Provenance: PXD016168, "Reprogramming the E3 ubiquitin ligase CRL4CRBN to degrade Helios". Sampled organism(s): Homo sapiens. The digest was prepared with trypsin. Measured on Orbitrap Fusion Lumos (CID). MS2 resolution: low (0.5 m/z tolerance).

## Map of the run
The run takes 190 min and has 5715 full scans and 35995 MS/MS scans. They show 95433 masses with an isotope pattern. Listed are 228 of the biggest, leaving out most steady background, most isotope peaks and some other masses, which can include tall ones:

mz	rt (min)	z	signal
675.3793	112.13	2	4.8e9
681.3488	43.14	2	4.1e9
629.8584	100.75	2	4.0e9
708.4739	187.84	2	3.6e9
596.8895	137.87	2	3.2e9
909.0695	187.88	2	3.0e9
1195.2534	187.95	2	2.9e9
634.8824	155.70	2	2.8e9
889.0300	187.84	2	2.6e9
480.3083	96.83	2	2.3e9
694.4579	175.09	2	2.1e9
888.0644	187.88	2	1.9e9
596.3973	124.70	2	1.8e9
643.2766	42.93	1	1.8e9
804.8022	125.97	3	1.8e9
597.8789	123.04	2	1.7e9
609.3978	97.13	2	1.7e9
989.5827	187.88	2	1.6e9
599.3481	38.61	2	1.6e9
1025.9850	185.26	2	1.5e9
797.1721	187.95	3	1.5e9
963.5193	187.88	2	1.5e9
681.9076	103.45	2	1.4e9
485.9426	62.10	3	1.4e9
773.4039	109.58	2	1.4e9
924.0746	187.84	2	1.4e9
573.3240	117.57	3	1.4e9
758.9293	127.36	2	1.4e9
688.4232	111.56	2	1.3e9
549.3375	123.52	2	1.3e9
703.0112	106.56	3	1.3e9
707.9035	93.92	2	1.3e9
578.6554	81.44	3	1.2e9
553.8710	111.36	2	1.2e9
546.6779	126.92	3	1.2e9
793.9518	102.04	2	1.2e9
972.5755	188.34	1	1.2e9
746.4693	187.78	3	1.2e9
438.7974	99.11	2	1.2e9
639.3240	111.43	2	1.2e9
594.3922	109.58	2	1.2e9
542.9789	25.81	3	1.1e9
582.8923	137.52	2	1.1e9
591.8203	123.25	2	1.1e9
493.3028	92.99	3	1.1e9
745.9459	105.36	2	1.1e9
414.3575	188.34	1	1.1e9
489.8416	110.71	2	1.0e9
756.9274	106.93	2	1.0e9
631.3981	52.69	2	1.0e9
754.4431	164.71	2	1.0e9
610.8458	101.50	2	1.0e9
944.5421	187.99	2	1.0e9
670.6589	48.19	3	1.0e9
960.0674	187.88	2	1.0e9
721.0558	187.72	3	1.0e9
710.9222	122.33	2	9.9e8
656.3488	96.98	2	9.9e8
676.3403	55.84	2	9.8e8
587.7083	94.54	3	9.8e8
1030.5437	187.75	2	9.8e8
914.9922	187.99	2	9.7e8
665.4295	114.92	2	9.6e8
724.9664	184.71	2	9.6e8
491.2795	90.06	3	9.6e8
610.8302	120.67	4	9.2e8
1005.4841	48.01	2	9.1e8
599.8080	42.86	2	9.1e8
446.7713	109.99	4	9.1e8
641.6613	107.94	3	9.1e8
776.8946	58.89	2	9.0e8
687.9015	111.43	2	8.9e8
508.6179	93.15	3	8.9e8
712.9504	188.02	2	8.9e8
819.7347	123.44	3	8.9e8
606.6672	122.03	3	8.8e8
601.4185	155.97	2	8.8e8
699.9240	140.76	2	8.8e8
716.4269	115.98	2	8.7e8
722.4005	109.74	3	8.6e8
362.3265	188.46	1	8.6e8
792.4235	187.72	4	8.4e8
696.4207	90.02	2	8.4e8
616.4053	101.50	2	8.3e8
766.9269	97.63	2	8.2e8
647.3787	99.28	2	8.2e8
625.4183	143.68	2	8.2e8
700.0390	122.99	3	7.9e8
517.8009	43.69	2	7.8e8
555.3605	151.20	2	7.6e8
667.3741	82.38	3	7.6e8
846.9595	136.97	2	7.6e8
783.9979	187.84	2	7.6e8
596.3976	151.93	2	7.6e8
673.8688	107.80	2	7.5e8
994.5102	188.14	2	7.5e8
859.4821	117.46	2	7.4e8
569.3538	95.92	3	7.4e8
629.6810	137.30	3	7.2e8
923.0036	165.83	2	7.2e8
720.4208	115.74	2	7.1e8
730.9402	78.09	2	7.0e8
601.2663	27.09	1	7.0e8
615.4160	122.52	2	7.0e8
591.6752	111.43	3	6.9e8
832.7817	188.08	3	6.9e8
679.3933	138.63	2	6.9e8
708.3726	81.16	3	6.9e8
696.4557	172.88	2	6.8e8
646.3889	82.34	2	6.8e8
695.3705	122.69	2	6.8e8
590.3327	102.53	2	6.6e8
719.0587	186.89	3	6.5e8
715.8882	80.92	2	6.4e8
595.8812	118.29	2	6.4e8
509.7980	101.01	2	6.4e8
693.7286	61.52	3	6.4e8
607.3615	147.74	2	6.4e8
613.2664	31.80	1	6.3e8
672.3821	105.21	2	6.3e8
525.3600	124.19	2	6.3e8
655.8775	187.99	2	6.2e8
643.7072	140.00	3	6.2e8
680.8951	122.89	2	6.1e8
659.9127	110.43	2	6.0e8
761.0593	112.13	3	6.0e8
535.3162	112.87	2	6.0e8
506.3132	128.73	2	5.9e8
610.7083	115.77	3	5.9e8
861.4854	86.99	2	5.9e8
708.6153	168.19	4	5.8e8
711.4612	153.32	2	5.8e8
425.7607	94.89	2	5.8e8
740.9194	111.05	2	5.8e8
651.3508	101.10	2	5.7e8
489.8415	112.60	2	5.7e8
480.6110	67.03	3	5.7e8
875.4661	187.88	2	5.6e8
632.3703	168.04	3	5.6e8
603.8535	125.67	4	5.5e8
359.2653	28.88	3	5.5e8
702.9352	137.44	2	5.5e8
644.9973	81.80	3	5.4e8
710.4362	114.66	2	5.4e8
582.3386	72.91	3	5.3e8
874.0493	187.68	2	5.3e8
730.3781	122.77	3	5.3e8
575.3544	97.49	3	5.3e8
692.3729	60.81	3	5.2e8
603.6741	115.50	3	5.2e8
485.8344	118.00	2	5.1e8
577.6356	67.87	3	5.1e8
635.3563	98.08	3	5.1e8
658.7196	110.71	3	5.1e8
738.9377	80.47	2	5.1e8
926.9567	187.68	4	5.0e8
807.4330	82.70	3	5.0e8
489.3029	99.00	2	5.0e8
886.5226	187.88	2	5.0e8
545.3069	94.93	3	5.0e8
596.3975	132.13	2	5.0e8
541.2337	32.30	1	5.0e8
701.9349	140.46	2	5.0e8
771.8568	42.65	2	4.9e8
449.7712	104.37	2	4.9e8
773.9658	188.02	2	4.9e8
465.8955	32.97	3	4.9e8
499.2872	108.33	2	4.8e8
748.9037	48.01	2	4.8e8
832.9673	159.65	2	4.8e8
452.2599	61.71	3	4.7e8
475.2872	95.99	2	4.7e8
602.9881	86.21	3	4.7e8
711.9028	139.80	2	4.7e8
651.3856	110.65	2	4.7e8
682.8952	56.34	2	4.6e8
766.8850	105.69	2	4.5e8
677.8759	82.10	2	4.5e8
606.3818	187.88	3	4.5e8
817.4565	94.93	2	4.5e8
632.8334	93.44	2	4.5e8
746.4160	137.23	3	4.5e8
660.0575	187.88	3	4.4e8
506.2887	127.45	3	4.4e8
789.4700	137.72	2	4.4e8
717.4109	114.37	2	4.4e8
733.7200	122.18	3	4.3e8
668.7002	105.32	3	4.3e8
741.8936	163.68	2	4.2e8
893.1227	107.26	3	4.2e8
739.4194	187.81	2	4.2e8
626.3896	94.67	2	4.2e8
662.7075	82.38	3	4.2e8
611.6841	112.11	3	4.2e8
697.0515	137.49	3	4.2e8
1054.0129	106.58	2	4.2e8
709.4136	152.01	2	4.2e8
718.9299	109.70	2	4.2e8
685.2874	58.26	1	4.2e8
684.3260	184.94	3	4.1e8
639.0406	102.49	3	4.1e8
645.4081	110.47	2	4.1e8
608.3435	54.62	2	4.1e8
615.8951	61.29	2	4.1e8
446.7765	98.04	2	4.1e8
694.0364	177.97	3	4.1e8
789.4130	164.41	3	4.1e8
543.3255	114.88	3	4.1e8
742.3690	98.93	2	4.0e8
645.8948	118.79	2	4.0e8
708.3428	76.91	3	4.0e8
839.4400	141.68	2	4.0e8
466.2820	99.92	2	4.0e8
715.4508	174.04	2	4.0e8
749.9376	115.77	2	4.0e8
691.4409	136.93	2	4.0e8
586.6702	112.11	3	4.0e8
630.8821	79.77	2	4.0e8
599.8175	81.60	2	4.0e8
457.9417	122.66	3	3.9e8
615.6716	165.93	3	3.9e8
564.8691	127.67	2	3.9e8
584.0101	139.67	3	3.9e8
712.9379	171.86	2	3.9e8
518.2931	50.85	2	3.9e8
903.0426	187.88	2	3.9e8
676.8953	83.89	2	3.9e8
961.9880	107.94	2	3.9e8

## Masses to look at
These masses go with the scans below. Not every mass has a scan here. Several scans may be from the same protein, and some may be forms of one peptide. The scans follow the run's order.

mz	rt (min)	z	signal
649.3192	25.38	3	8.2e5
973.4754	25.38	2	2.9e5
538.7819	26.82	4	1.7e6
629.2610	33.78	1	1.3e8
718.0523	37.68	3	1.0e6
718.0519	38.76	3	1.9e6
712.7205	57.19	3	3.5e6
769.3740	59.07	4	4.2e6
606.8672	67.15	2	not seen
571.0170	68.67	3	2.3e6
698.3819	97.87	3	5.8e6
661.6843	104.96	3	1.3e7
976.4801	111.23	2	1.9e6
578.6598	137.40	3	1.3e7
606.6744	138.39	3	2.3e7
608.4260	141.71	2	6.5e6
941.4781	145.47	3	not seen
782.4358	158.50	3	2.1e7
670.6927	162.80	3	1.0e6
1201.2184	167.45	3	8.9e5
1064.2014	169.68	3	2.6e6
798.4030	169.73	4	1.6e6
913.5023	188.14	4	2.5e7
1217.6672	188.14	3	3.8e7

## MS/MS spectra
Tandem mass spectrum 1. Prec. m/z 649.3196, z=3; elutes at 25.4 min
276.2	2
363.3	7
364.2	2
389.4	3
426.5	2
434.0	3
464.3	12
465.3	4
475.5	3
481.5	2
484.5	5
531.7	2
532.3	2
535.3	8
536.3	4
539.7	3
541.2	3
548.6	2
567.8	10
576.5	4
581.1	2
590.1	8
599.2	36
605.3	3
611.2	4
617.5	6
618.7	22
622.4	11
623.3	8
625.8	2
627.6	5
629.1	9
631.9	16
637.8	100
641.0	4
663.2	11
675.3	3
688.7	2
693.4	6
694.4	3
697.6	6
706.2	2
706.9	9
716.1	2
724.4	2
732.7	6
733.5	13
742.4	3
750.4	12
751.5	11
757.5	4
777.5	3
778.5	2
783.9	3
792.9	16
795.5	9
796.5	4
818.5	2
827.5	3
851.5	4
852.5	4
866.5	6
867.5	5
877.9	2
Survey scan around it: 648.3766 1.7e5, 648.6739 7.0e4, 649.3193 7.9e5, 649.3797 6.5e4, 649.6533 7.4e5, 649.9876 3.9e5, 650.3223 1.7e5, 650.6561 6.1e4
Suggested sequence: (+229.16)-TS(+79.97)PTVATQTGASATSTR (0.85); alternatively (+229.16)-T(+79.97)SPTVATQTGASATSTR (0.10)
Same sequence; the site is what is uncertain.
Fragment annotation, assuming the first: b9²⁺ 599.2, b14²⁺ 792.9, y8 750.4, y4 464.3, b11²⁺ 663.2, y6 622.4, b5 795.5, b9-H2O²⁺ 590.1, y5 535.3, y3 363.3, b6 866.5, y7 693.4, y9 851.5, y4 iso1 465.3, b5 iso1 796.5, y5 iso1 536.3, y7 iso1 694.4, y6-NH3 605.3, y3 iso1 364.2, y2 276.2

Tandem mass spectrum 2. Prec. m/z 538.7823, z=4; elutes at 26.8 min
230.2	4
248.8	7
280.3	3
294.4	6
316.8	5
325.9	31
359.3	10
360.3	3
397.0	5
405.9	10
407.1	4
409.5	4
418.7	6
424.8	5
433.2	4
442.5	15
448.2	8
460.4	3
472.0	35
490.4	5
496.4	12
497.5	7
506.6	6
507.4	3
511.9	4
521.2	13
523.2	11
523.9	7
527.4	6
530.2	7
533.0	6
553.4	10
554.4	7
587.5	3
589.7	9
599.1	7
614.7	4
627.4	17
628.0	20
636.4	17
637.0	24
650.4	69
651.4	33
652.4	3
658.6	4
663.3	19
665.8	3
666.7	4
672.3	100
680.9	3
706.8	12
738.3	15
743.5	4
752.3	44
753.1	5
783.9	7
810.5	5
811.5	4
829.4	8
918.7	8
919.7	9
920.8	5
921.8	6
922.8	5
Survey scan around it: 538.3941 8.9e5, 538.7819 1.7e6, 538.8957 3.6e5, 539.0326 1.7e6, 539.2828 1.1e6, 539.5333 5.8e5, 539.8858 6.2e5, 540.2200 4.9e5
Suggested sequence: (+229.16)-K(+229.16)PEEMPTAC(+57.02)PGHSPR (0.99)
Fragment annotation: b8²⁺ 672.3, y6 650.4, b9²⁺ 752.3, b4²⁺ 472.0, y6 iso1 651.4, y6²⁺ 325.9, b8-H2O²⁺ or b8-NH3²⁺ 663.3, b7²⁺ 636.4, b7-H2O²⁺ 627.4, y4 496.4, y7²⁺ 405.9, y3 359.3, y5 553.4, y7 810.5, b1 587.5, y3 iso1 360.3

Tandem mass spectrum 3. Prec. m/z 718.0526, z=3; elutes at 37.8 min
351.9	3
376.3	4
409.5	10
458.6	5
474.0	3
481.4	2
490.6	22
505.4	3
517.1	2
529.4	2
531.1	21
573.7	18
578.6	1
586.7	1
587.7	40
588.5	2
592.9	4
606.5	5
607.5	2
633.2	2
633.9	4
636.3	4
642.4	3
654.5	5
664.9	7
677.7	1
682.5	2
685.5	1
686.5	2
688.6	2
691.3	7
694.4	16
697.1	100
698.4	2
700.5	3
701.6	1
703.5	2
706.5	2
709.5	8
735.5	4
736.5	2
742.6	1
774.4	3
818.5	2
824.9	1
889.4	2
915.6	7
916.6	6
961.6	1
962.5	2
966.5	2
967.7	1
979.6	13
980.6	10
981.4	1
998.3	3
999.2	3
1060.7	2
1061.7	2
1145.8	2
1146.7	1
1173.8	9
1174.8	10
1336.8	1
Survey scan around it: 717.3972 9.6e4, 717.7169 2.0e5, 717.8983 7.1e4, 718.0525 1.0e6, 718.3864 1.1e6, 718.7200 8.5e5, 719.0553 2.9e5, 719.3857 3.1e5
Suggested sequence: (+229.16)-K(+229.16)DDENIPM(+15.99)ETEK(+229.16) (0.99)
Fragment annotation: b6²⁺ 587.7, y6²⁺ 490.6, b5²⁺ 531.1, y6 979.6, y6 iso1 980.6, b3²⁺ 409.5, b6 1173.8, b8²⁺ 709.5, y3 606.5, y4 735.5, y1 376.3, b2²⁺ 351.9, b8-H2O²⁺ 700.5, b4²⁺ 474.0, y2 505.4, b5 1060.7, y6-H2O²⁺ 481.4, b5 iso1 1061.7, y4 iso1 736.5, y3 iso1 607.5

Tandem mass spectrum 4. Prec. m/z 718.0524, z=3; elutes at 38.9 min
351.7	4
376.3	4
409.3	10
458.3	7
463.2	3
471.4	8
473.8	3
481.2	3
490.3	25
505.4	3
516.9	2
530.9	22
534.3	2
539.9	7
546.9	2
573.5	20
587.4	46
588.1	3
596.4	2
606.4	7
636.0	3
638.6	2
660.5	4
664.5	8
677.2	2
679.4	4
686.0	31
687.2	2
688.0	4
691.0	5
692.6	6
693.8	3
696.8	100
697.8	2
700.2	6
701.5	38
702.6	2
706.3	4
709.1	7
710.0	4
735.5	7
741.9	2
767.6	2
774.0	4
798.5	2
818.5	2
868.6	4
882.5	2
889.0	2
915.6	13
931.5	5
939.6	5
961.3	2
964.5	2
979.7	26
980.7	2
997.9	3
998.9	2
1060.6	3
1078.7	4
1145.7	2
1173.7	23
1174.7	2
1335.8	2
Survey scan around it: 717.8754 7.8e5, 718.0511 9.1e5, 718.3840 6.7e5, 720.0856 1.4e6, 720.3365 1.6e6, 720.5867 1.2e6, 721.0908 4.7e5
The same precursor as scan 3. Shared peaks include that scan's b5²⁺, b6, y1, y2, y3, y4, y6 and y6²⁺.
Suggested sequence: (+229.16)-K(+229.16)DDENIPM(+15.99)ETEK(+229.16) (0.99)
Fragment annotation: b6²⁺ or b1 587.4, y6 979.7, y6²⁺ 490.3, b6 1173.7, b5²⁺ 530.9, b3²⁺ 409.3, y3 606.4, y4 735.5, b9²⁺ 774.0, y1 376.3, b7²⁺ 636.0, b5 1060.6, b4²⁺ 473.8, y2 505.4, y5 882.5, b11²⁺ 889.0, y9 1335.8, b6 iso1 1174.7, y6 iso1 980.7

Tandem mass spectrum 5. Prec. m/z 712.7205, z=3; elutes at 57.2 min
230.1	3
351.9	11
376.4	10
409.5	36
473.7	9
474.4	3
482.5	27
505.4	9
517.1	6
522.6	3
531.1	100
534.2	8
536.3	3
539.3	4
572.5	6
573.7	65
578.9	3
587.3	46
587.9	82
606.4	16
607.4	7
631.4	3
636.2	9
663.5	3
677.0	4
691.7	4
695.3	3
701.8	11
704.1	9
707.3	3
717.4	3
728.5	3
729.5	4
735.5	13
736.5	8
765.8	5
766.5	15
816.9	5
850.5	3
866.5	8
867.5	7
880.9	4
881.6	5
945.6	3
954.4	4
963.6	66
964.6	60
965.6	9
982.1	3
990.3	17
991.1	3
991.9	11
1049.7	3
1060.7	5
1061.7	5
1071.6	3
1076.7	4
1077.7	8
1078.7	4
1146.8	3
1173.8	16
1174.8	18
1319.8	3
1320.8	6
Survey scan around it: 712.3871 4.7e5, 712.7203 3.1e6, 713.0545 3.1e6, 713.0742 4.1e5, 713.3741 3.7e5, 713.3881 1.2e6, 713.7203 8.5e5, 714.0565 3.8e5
Relative to scan 4, the neutral mass is about 16.00 Da lighter. Recurring here: scan 4's b5, b5²⁺, b6, b7²⁺, y1, y2, y3 and y4. Moved by the same mass, divided by the ion's charge: scan 4's b11²⁺ to 880.9, y5 to 866.5, y6 to 963.6, y6²⁺ to 482.5, y9 to 1319.8.
Suggested sequence: (+229.16)-K(+229.16)DDENIPMETEK(+229.16) (0.99)
Fragment annotation: b5²⁺ 531.1, y6 963.6, b6²⁺ 587.3, b3²⁺ 409.5, y6²⁺ 482.5, b6 1173.8, y3 606.4, y4 735.5, b8²⁺ 701.8, b2²⁺ 351.9, y1 376.4, b7²⁺ 636.2, y2 505.4, y5 866.5, y4 iso1 736.5, y3 iso1 607.4, b5 1060.7, y7 1076.7, b11²⁺ 880.9, y4-H2O 717.4, y9 1319.8, y6-H2O 945.6

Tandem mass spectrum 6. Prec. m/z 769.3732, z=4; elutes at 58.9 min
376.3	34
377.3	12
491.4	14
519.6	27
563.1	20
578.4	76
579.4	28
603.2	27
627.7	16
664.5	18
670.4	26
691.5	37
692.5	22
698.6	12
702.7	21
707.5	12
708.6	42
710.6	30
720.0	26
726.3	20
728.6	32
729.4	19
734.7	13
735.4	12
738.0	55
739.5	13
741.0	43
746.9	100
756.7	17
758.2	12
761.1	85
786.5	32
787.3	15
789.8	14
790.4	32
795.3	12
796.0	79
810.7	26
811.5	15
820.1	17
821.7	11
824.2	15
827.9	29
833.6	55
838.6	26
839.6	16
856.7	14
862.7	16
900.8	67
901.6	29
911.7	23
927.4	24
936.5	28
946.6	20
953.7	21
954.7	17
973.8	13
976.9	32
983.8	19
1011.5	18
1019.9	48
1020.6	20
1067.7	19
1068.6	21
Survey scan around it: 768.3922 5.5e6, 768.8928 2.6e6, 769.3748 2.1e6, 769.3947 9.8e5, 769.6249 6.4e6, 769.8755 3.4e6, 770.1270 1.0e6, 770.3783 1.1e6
Suggested sequence: (+229.16)-AETPSANHSESDSLSQHNDFLSDK(+229.16) (0.99)
Fragment annotation: y3 578.4, b23³⁺ 900.8, y16²⁺ 1019.9, y4 691.5, y1 376.3, b12²⁺ 728.6, b6 786.5, y10²⁺ 710.6, y3 iso1 579.4, y5 838.6, y14²⁺ 911.7, y4 iso1 692.5, y6 953.7, y7 1067.7, y5 iso1 839.6, b6 iso1 787.3, y2 491.4, y1 iso1 377.3

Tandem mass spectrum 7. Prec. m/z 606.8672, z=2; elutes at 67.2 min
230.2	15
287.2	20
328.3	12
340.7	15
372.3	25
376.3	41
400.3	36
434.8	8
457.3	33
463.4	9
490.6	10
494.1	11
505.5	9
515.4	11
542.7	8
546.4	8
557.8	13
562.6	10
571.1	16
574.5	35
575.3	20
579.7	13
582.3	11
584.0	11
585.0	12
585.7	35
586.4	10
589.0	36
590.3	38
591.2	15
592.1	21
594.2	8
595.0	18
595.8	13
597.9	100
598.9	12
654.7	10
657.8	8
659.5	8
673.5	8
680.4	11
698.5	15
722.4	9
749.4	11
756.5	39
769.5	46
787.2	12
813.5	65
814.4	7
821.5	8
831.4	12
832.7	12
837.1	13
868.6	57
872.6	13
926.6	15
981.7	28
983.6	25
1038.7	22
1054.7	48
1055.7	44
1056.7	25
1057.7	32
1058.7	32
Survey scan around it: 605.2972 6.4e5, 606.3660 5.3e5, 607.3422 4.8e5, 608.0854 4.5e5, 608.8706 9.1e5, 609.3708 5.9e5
Suggested sequence: (+229.16)-GLGPGSAVLGR (0.99)
Fragment annotation: precursor-H2O²⁺ 597.9, y9 813.5, b8 868.6, b7 769.5, y8 756.5, b2 400.3, b3 457.3, b9 981.7, a2 372.3, b10 1038.7, b1 287.2, y10 926.6, b6 698.5, y3-NH3 328.3, y5 515.4, b6-H2O 680.4, y7 659.5, b8²⁺ 434.8, y9 iso1 814.4

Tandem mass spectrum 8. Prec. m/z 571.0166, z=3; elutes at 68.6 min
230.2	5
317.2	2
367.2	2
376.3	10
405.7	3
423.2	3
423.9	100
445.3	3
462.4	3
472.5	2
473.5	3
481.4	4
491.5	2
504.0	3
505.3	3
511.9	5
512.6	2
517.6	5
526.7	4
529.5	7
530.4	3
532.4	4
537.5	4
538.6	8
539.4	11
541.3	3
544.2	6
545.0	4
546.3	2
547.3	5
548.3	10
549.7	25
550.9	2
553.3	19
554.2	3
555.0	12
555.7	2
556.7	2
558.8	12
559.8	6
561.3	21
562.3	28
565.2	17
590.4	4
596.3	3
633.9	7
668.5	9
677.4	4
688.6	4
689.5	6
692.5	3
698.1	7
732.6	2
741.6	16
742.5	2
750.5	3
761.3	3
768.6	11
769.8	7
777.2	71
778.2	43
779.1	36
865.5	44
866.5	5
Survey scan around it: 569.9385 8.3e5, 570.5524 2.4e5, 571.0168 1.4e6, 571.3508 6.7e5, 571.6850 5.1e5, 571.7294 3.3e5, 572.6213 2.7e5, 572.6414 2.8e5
Suggested sequence: (+229.16)-SQSAFDLK(+229.16)K(+229.16) (0.99)
Fragment annotation: y3²⁺ 423.9, b6 865.5, precursor-H2O³⁺ 565.2, y5²⁺ 555.0, y1 376.3, b8²⁺ 668.5, y8²⁺ 698.1, y7²⁺ 633.9, b6 iso1 866.5, b3 532.4, y6²⁺ 590.4, b5 750.5, b2 445.3, b1 317.2

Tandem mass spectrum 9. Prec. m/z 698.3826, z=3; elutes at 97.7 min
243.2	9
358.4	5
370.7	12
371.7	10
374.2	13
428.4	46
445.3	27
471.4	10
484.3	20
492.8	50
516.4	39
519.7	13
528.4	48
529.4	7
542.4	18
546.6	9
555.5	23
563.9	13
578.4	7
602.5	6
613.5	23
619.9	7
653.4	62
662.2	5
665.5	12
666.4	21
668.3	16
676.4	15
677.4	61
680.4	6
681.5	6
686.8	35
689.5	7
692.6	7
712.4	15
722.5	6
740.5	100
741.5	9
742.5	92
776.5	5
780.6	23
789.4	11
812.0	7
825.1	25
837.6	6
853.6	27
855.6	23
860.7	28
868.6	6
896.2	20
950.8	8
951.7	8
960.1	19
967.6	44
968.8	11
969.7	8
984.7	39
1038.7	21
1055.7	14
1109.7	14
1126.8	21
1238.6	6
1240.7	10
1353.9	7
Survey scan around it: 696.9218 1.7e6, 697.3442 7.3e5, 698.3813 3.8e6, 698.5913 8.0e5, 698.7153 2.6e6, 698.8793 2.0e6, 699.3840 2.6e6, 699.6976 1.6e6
Suggested sequence: (+229.16)-QLAAELEAANLSHAAAQR (0.99)
Fragment annotation: y7 740.5, b5 742.5, y6 653.4, b11²⁺ 677.4, b7²⁺ 492.8, b8²⁺ 528.4, b6²⁺ or y4-NH3 428.4, y9 967.6, b7 984.7, y5 516.4, b15²⁺ 860.7, y8 853.6, y4 445.3, b14²⁺ 825.1, b13-H2O²⁺ 780.6, b6 855.6, y11²⁺ 555.5, b4 613.5, y10 or b8-NH3 1038.7, b9 1126.8, y9²⁺ 484.3, b16²⁺ 896.2, b17²⁺ 960.1, b3 542.4, y13²⁺ 676.4, y11 1109.7, b8 1055.7, b9²⁺ 563.9, y3 374.2, y11³⁺ or y7²⁺ 370.7, b13²⁺ 789.4, y9 iso1 968.8, b10 1240.7, b2 471.4, y7 iso1 741.5, y11-H2O²⁺ 546.6, precursor-H2O³⁺ 692.6, y16²⁺ 812.0, b11 1353.9, y12²⁺ 619.9, y17²⁺ 868.6, b6-H2O 837.6, y12 1238.6, y7-H2O 722.5, y15²⁺ 776.5, b1 358.4

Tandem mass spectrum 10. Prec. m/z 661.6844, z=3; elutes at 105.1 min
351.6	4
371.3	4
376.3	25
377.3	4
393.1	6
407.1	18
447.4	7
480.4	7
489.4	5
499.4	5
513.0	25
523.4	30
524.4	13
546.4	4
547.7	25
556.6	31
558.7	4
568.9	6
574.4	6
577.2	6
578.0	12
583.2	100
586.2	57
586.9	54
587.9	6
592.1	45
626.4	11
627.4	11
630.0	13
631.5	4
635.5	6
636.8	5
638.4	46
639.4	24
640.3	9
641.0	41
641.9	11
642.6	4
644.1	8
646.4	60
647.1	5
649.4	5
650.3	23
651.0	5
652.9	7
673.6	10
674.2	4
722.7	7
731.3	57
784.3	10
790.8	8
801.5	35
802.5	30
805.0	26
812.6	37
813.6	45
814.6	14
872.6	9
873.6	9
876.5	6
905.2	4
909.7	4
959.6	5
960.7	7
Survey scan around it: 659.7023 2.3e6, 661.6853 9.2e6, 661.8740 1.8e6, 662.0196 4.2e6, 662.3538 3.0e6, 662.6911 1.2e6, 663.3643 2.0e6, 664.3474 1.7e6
Suggested sequence: (+229.16)-HLFGQPN(+0.98)SAYDFK(+229.16) (0.75); alternatively (+229.16)-HLFGQ(+0.98)PNSAYDFK(+229.16) (0.25)
Same sequence; the site is what is uncertain.
Fragment annotation, assuming the first: b11²⁺ 731.3, y8²⁺ 586.2, y3 638.4, b9²⁺ 592.1, b5 812.6, y4 801.5, b8²⁺ 556.6, y2 523.4, y1 376.3, b7²⁺ 513.0, y3 iso1 639.4, y9²⁺ 650.3, b5²⁺ 407.1, y2 iso1 524.4, b3 627.4, b10²⁺ 673.6, y5 872.6, y6 959.6, b6 909.7, y1 iso1 377.3

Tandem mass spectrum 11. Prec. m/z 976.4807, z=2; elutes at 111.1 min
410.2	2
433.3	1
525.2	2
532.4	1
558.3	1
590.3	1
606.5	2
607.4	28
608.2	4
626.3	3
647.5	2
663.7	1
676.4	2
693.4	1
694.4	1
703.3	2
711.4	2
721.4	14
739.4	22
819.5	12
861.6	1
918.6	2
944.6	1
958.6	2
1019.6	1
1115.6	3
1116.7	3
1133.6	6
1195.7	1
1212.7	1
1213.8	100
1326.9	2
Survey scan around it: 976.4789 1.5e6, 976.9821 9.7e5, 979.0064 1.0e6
Suggested sequence: DYMDTLPPTVGDDVGK(+229.16) (0.99)
Fragment annotation: y10 1213.8, y10²⁺ 607.4, b6 739.4, b6-H2O 721.4, y6 819.5, b10 1133.6, b5 626.3, y9 1116.7, b10-H2O 1115.6, y11 1326.9, b4 525.2, y7 918.6, y4 647.5, y3 532.4

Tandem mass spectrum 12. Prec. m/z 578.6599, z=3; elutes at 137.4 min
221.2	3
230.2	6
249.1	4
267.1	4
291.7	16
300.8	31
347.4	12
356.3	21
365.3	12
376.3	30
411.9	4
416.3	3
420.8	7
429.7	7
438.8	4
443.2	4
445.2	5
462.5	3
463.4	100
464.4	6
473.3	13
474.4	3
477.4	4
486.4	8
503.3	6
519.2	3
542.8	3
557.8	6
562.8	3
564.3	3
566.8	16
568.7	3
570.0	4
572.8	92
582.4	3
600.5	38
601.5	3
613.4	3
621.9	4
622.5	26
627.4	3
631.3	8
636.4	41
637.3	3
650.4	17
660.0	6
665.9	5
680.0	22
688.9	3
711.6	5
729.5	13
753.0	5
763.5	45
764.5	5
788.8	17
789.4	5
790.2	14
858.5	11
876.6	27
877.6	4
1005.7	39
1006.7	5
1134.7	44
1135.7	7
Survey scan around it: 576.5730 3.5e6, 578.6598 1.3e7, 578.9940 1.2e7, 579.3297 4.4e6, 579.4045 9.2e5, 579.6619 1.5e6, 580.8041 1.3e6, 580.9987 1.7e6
Suggested sequence: (+229.16)-WSFLLEEHSK(+229.16) (0.99)
Fragment annotation: y2 463.4, precursor-H2O³⁺ 572.8, b4 763.5, b7 1134.7, b8²⁺ 636.4, b6 1005.7, y3 600.5, y3²⁺ 300.8, y1 376.3, b5 876.6, a3 622.5, b9²⁺ 680.0, b3 650.4, y4 729.5, y4²⁺ 365.3, y5 858.5, y6²⁺ 486.4, b7 iso1 1135.7, y9²⁺ 660.0, y2 iso1 464.4, b6 iso1 1006.7, b4 iso1 764.5, y4-H2O 711.6, b5 iso1 877.6, b5²⁺ 438.8, b8-H2O²⁺ 627.4, y3 iso1 601.5, y3-H2O 582.4, y7²⁺ 542.8, b1 416.3

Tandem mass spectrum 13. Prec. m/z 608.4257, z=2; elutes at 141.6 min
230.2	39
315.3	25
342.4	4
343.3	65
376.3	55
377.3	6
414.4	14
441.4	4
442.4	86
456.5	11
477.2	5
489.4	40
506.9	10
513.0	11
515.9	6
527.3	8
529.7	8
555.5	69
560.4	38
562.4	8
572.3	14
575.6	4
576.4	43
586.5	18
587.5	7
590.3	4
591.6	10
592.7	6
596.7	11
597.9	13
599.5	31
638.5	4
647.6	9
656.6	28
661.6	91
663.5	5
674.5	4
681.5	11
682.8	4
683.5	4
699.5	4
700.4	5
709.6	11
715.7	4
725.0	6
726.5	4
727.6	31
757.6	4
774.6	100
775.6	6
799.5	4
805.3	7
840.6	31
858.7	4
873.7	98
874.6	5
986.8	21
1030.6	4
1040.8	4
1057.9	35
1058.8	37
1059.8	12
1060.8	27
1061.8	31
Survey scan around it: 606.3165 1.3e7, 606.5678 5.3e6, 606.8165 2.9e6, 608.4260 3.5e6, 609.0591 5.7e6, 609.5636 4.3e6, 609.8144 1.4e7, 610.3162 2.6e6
Suggested sequence: (+229.16)-LVITALK(+229.16) (0.99)
Fragment annotation: y5 774.6, y6 873.7, y4 661.6, b2 442.4, b3 555.5, b1 343.3, y1 376.3, y2 489.4, y3 560.4, precursor-H2O²⁺ 599.5, b6 840.6, b5 727.6, b4 656.6, a1 315.3, a2 414.4, b5-H2O 709.6, y1 iso1 377.3, y5 iso1 775.6, y6 iso1 874.6, y5-NH3 757.6, b4-H2O 638.5

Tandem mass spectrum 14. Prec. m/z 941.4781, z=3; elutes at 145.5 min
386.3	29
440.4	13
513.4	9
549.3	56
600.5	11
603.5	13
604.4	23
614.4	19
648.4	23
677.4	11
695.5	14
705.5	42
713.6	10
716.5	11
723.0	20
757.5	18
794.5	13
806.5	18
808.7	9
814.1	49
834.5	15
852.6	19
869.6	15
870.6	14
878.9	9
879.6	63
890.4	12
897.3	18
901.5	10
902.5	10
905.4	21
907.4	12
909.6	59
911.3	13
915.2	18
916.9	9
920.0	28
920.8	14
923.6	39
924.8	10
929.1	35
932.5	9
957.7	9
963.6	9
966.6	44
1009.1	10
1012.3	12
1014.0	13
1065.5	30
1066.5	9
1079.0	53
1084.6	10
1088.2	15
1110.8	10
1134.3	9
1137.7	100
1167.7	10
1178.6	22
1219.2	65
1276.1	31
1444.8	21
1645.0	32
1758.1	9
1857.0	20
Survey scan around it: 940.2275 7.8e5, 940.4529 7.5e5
Suggested sequence: (+229.16)-QQQPSASQSC(+57.02)ISILVC(+57.02)TGVYNPR (0.99)
Fragment annotation: b19²⁺ 1137.7, b20²⁺ 1219.2, b14²⁺ 879.6, y4 549.3, b18-H2O²⁺ 1079.0, b13-H2O²⁺ 814.1, y8 966.6, y6 705.5, b15²⁺ 929.1, b13 1645.0, b21²⁺ 1276.1, y9 1065.5, y3 386.3, y5 648.4, y10 1178.6, b11 1444.8, b11²⁺ 723.0, b15 1857.0, b6-NH3 852.6, b3 614.4, y7 806.5, b12-H2O²⁺ 757.5, b6 869.6, b18²⁺ 1088.2, b16²⁺ 1009.1, b8 1084.6, y9 iso1 1066.5

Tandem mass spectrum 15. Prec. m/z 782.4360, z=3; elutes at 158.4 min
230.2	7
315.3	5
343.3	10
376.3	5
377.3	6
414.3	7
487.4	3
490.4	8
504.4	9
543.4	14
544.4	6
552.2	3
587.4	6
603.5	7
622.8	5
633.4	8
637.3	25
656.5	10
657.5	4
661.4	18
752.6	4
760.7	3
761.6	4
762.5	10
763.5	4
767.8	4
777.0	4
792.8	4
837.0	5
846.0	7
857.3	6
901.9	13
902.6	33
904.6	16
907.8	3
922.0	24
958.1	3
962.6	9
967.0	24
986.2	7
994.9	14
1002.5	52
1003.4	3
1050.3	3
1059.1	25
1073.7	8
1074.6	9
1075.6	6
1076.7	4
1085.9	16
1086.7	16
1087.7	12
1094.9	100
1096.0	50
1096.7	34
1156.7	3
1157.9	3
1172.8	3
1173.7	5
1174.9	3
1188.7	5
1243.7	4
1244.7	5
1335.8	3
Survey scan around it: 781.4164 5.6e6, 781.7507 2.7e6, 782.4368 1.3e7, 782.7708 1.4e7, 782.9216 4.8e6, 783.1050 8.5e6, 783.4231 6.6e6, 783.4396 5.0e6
Suggested sequence: (+229.16)-LAELQC(+57.02)EVAALREEQK(+229.16) (0.99)
Fragment annotation: y15²⁺ 1002.5, y9²⁺ 637.3, y14²⁺ 967.0, b3 543.4, y13²⁺ 901.9, y4 762.5, b4 656.5, b1 343.3, y2 504.4, y3 633.4, b7 1073.7, b2 414.3, b3 iso1 544.4, y8 1173.7, a1 315.3, y1 376.3, b4 iso1 657.5, y4 iso1 763.5, b9 1243.7, b8 1172.8, y8-NH3 1156.7, y2-NH3 487.4

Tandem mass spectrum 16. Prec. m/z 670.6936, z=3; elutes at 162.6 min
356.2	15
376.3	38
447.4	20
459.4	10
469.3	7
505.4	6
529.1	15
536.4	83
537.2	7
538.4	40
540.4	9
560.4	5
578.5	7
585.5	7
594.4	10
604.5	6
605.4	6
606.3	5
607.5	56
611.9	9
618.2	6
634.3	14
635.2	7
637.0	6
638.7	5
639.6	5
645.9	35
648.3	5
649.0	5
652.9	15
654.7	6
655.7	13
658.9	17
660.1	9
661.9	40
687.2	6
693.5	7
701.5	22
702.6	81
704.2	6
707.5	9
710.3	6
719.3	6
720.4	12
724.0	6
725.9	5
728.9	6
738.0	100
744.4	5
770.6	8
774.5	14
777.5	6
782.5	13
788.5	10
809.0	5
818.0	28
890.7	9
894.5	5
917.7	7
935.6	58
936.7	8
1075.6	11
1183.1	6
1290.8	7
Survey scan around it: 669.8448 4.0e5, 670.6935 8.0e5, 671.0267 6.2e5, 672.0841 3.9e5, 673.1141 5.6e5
Suggested sequence: (+229.16)-DSLGVSFPEELAC(+57.02)K(+229.16) (0.99)
Fragment annotation: b12²⁺ 738.0, y2 536.4, b11²⁺ 702.6, b7 935.6, y3 607.5, y7²⁺ 538.4, y1 376.3, b10²⁺ 645.9, b13²⁺ 818.0, b5 701.5, y9²⁺ 655.7, y4 720.4, y7 1075.6, b7-H2O²⁺ 459.4, b6 788.5, y8²⁺ 611.9, b6-H2O 770.6, b7 iso1 936.7, y2 iso1 537.2, b10 1290.8, b11-H2O²⁺ 693.5, b10-H2O²⁺ 637.0, b13-H2O²⁺ 809.0

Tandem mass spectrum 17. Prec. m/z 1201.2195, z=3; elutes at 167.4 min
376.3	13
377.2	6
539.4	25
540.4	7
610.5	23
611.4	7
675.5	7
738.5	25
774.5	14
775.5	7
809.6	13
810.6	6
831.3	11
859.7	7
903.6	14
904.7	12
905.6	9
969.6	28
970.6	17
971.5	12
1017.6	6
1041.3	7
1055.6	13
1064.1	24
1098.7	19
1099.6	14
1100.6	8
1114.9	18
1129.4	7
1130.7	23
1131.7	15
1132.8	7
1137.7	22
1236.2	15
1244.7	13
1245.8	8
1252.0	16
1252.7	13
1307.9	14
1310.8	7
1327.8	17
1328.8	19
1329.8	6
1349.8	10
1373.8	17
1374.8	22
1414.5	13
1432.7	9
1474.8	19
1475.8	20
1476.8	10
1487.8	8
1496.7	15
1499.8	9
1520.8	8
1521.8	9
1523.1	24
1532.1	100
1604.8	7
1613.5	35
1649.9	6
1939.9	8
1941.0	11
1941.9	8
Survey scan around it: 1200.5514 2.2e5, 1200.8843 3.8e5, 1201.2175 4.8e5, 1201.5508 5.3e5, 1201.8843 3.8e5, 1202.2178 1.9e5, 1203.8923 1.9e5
Suggested sequence: not identified

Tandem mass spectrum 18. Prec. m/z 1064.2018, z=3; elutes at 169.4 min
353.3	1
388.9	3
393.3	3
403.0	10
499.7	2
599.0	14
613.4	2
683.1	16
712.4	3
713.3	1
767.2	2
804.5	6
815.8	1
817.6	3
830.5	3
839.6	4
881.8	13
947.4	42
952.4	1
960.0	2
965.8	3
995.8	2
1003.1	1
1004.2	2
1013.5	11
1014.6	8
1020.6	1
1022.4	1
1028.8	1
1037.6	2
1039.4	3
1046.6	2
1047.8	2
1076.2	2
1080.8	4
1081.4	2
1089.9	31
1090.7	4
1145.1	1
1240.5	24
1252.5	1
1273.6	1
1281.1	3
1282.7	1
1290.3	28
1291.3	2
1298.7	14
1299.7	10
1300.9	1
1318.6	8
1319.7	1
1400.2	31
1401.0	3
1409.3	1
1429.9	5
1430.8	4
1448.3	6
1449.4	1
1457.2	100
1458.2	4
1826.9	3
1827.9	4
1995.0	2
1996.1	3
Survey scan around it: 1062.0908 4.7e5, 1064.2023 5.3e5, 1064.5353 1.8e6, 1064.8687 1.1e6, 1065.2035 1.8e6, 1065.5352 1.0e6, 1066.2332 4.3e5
Suggested sequence: (+229.16)-RPSYAPPPTPAPATQMPSTPGFVGYNPY (0.99)
Fragment annotation: b26²⁺ 1457.2, b16²⁺ 947.4, b19²⁺ 1089.9, b25²⁺ 1400.2, b22²⁺ 1240.5, b11²⁺ 683.1, b9²⁺ 599.0, y12 1298.7, b15²⁺ 881.8, y9 1013.5, b5²⁺ 403.0, y12 iso1 1299.7, b24²⁺ 1318.6, y9 iso1 1014.6, b5 804.5, y13 1429.9, b19-H2O²⁺ 1080.8, y13 iso1 1430.8, b18²⁺ 1039.4, y19 iso1 1996.1, b14²⁺ 817.6, y17 1826.9, y3 393.3, y6 712.4, y19 1995.0, y6 iso1 713.3

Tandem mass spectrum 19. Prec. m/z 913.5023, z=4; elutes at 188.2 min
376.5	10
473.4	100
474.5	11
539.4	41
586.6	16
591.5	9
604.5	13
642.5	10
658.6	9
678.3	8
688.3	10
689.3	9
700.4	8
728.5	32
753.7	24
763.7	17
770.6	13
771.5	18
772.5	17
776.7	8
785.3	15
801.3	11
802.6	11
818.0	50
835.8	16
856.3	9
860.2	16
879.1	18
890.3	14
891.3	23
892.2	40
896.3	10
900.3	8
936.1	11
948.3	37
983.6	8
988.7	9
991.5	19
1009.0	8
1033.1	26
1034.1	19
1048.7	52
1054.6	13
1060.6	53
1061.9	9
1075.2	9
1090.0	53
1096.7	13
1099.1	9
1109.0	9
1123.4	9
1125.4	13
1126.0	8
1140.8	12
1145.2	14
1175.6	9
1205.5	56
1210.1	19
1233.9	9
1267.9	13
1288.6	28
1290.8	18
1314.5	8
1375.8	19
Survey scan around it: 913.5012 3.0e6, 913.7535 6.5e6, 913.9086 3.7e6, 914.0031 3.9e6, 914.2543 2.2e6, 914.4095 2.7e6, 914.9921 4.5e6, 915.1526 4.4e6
Suggested sequence: (+229.16)-LEGLTDEFEELEFLSTINVGLTSIANLPK(+229.16) (0.90)
Fragment annotation: y2 473.4, b19²⁺ 1205.5, b17-H2O²⁺ 1090.0, b12²⁺ 818.0, b14²⁺ 948.3, y12²⁺ 728.5, b16-H2O²⁺ 1033.1, b15²⁺ 991.5, y5 771.5, y15²⁺ 879.1, y3 586.6, y14²⁺ 835.8, y13²⁺ 785.3, y8-H2O 1054.6, y2 iso1 474.5, y1 376.5, b4 642.5, b20²⁺ 1233.9, y4 700.4, y17²⁺ 1009.0

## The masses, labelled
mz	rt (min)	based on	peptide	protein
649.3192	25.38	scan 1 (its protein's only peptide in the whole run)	(+229.16)-TS(+79.97)PTVATQTGASATSTR (site uncertain)	FAM117B (rests on one peptide)
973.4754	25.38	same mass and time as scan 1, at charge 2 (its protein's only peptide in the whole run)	(+229.16)-TS(+79.97)PTVATQTGASATSTR (site uncertain)	FAM117B (rests on one peptide)
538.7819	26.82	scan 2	(+229.16)-K(+229.16)PEEMPTAC(+57.02)PGHSPR	SMARCAL1
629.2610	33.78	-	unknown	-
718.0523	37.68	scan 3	(+229.16)-K(+229.16)DDENIPM(+15.99)ETEK(+229.16)	a variant or close relative of SMARCE1
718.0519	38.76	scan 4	(+229.16)-K(+229.16)DDENIPM(+15.99)ETEK(+229.16)	a variant or close relative of SMARCE1
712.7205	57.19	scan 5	(+229.16)-K(+229.16)DDENIPMETEK(+229.16)	a variant or close relative of SMARCE1
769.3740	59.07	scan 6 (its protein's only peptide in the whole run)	(+229.16)-AETPSANHSESDSLSQHNDFLSDK(+229.16)	YEATS2 (rests on one peptide)
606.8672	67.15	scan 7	(+229.16)-GLGPGSAVLGR	RASAL3
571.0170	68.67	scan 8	(+229.16)-SQSAFDLK(+229.16)K(+229.16)	SMC2
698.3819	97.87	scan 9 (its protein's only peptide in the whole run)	(+229.16)-QLAAELEAANLSHAAAQR	HMX3 (rests on one peptide)
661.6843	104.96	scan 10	(+229.16)-HLFGQPN(+0.98)SAYDFK(+229.16) (site uncertain)	SMC2
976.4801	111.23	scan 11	DYMDTLPPTVGDDVGK(+229.16)	CPSF6
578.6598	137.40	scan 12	(+229.16)-WSFLLEEHSK(+229.16)	SMARCAL1
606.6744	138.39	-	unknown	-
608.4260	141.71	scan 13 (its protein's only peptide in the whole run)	(+229.16)-LVITALK(+229.16)	ZER1 (rests on one peptide)
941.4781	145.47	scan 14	(+229.16)-QQQPSASQSC(+57.02)ISILVC(+57.02)TGVYNPR	HDHD5
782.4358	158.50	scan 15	(+229.16)-LAELQC(+57.02)EVAALREEQK(+229.16)	RASAL3
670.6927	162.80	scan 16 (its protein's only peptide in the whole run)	(+229.16)-DSLGVSFPEELAC(+57.02)K(+229.16)	PER2 (rests on one peptide)
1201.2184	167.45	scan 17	unknown	-
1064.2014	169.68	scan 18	(+229.16)-RPSYAPPPTPAPATQMPSTPGFVGYNPY	SMARCE1
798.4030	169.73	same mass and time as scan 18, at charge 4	(+229.16)-RPSYAPPPTPAPATQMPSTPGFVGYNPY	SMARCE1
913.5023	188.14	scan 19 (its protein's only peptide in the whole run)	(+229.16)-LEGLTDEFEELEFLSTINVGLTSIANLPK(+229.16)	ANP32A (rests on one peptide)
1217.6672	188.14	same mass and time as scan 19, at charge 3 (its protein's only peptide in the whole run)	(+229.16)-LEGLTDEFEELEFLSTINVGLTSIANLPK(+229.16)	ANP32A (rests on one peptide)

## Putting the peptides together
- Scans 2 and 12: 2 peptides of SWI/SNF-related matrix-associated actin-dependent regulator of chromatin subfamily A-like protein 1 (SMARCAL1, Q9NZC9). These scans cover residues 100-114 and 372-381 of its 954 residues.
- Scans 3, 4, 5 and 18: 2 peptides of SWI/SNF-related matrix-associated actin-dependent regulator of chromatin subfamily E member 1 (SMARCE1, Q969G3) or of its close relatives.
- Scans 7 and 15: 2 peptides of RAS protein activator like-3 (RASAL3, Q86YV0). These scans cover residues 372-382 and 891-906 of its 1011 residues.
- Scans 8 and 10: 2 peptides of Structural maintenance of chromosomes protein 2 (SMC2, O95347). These scans cover residues 313-321 and 946-958 of its 1197 residues.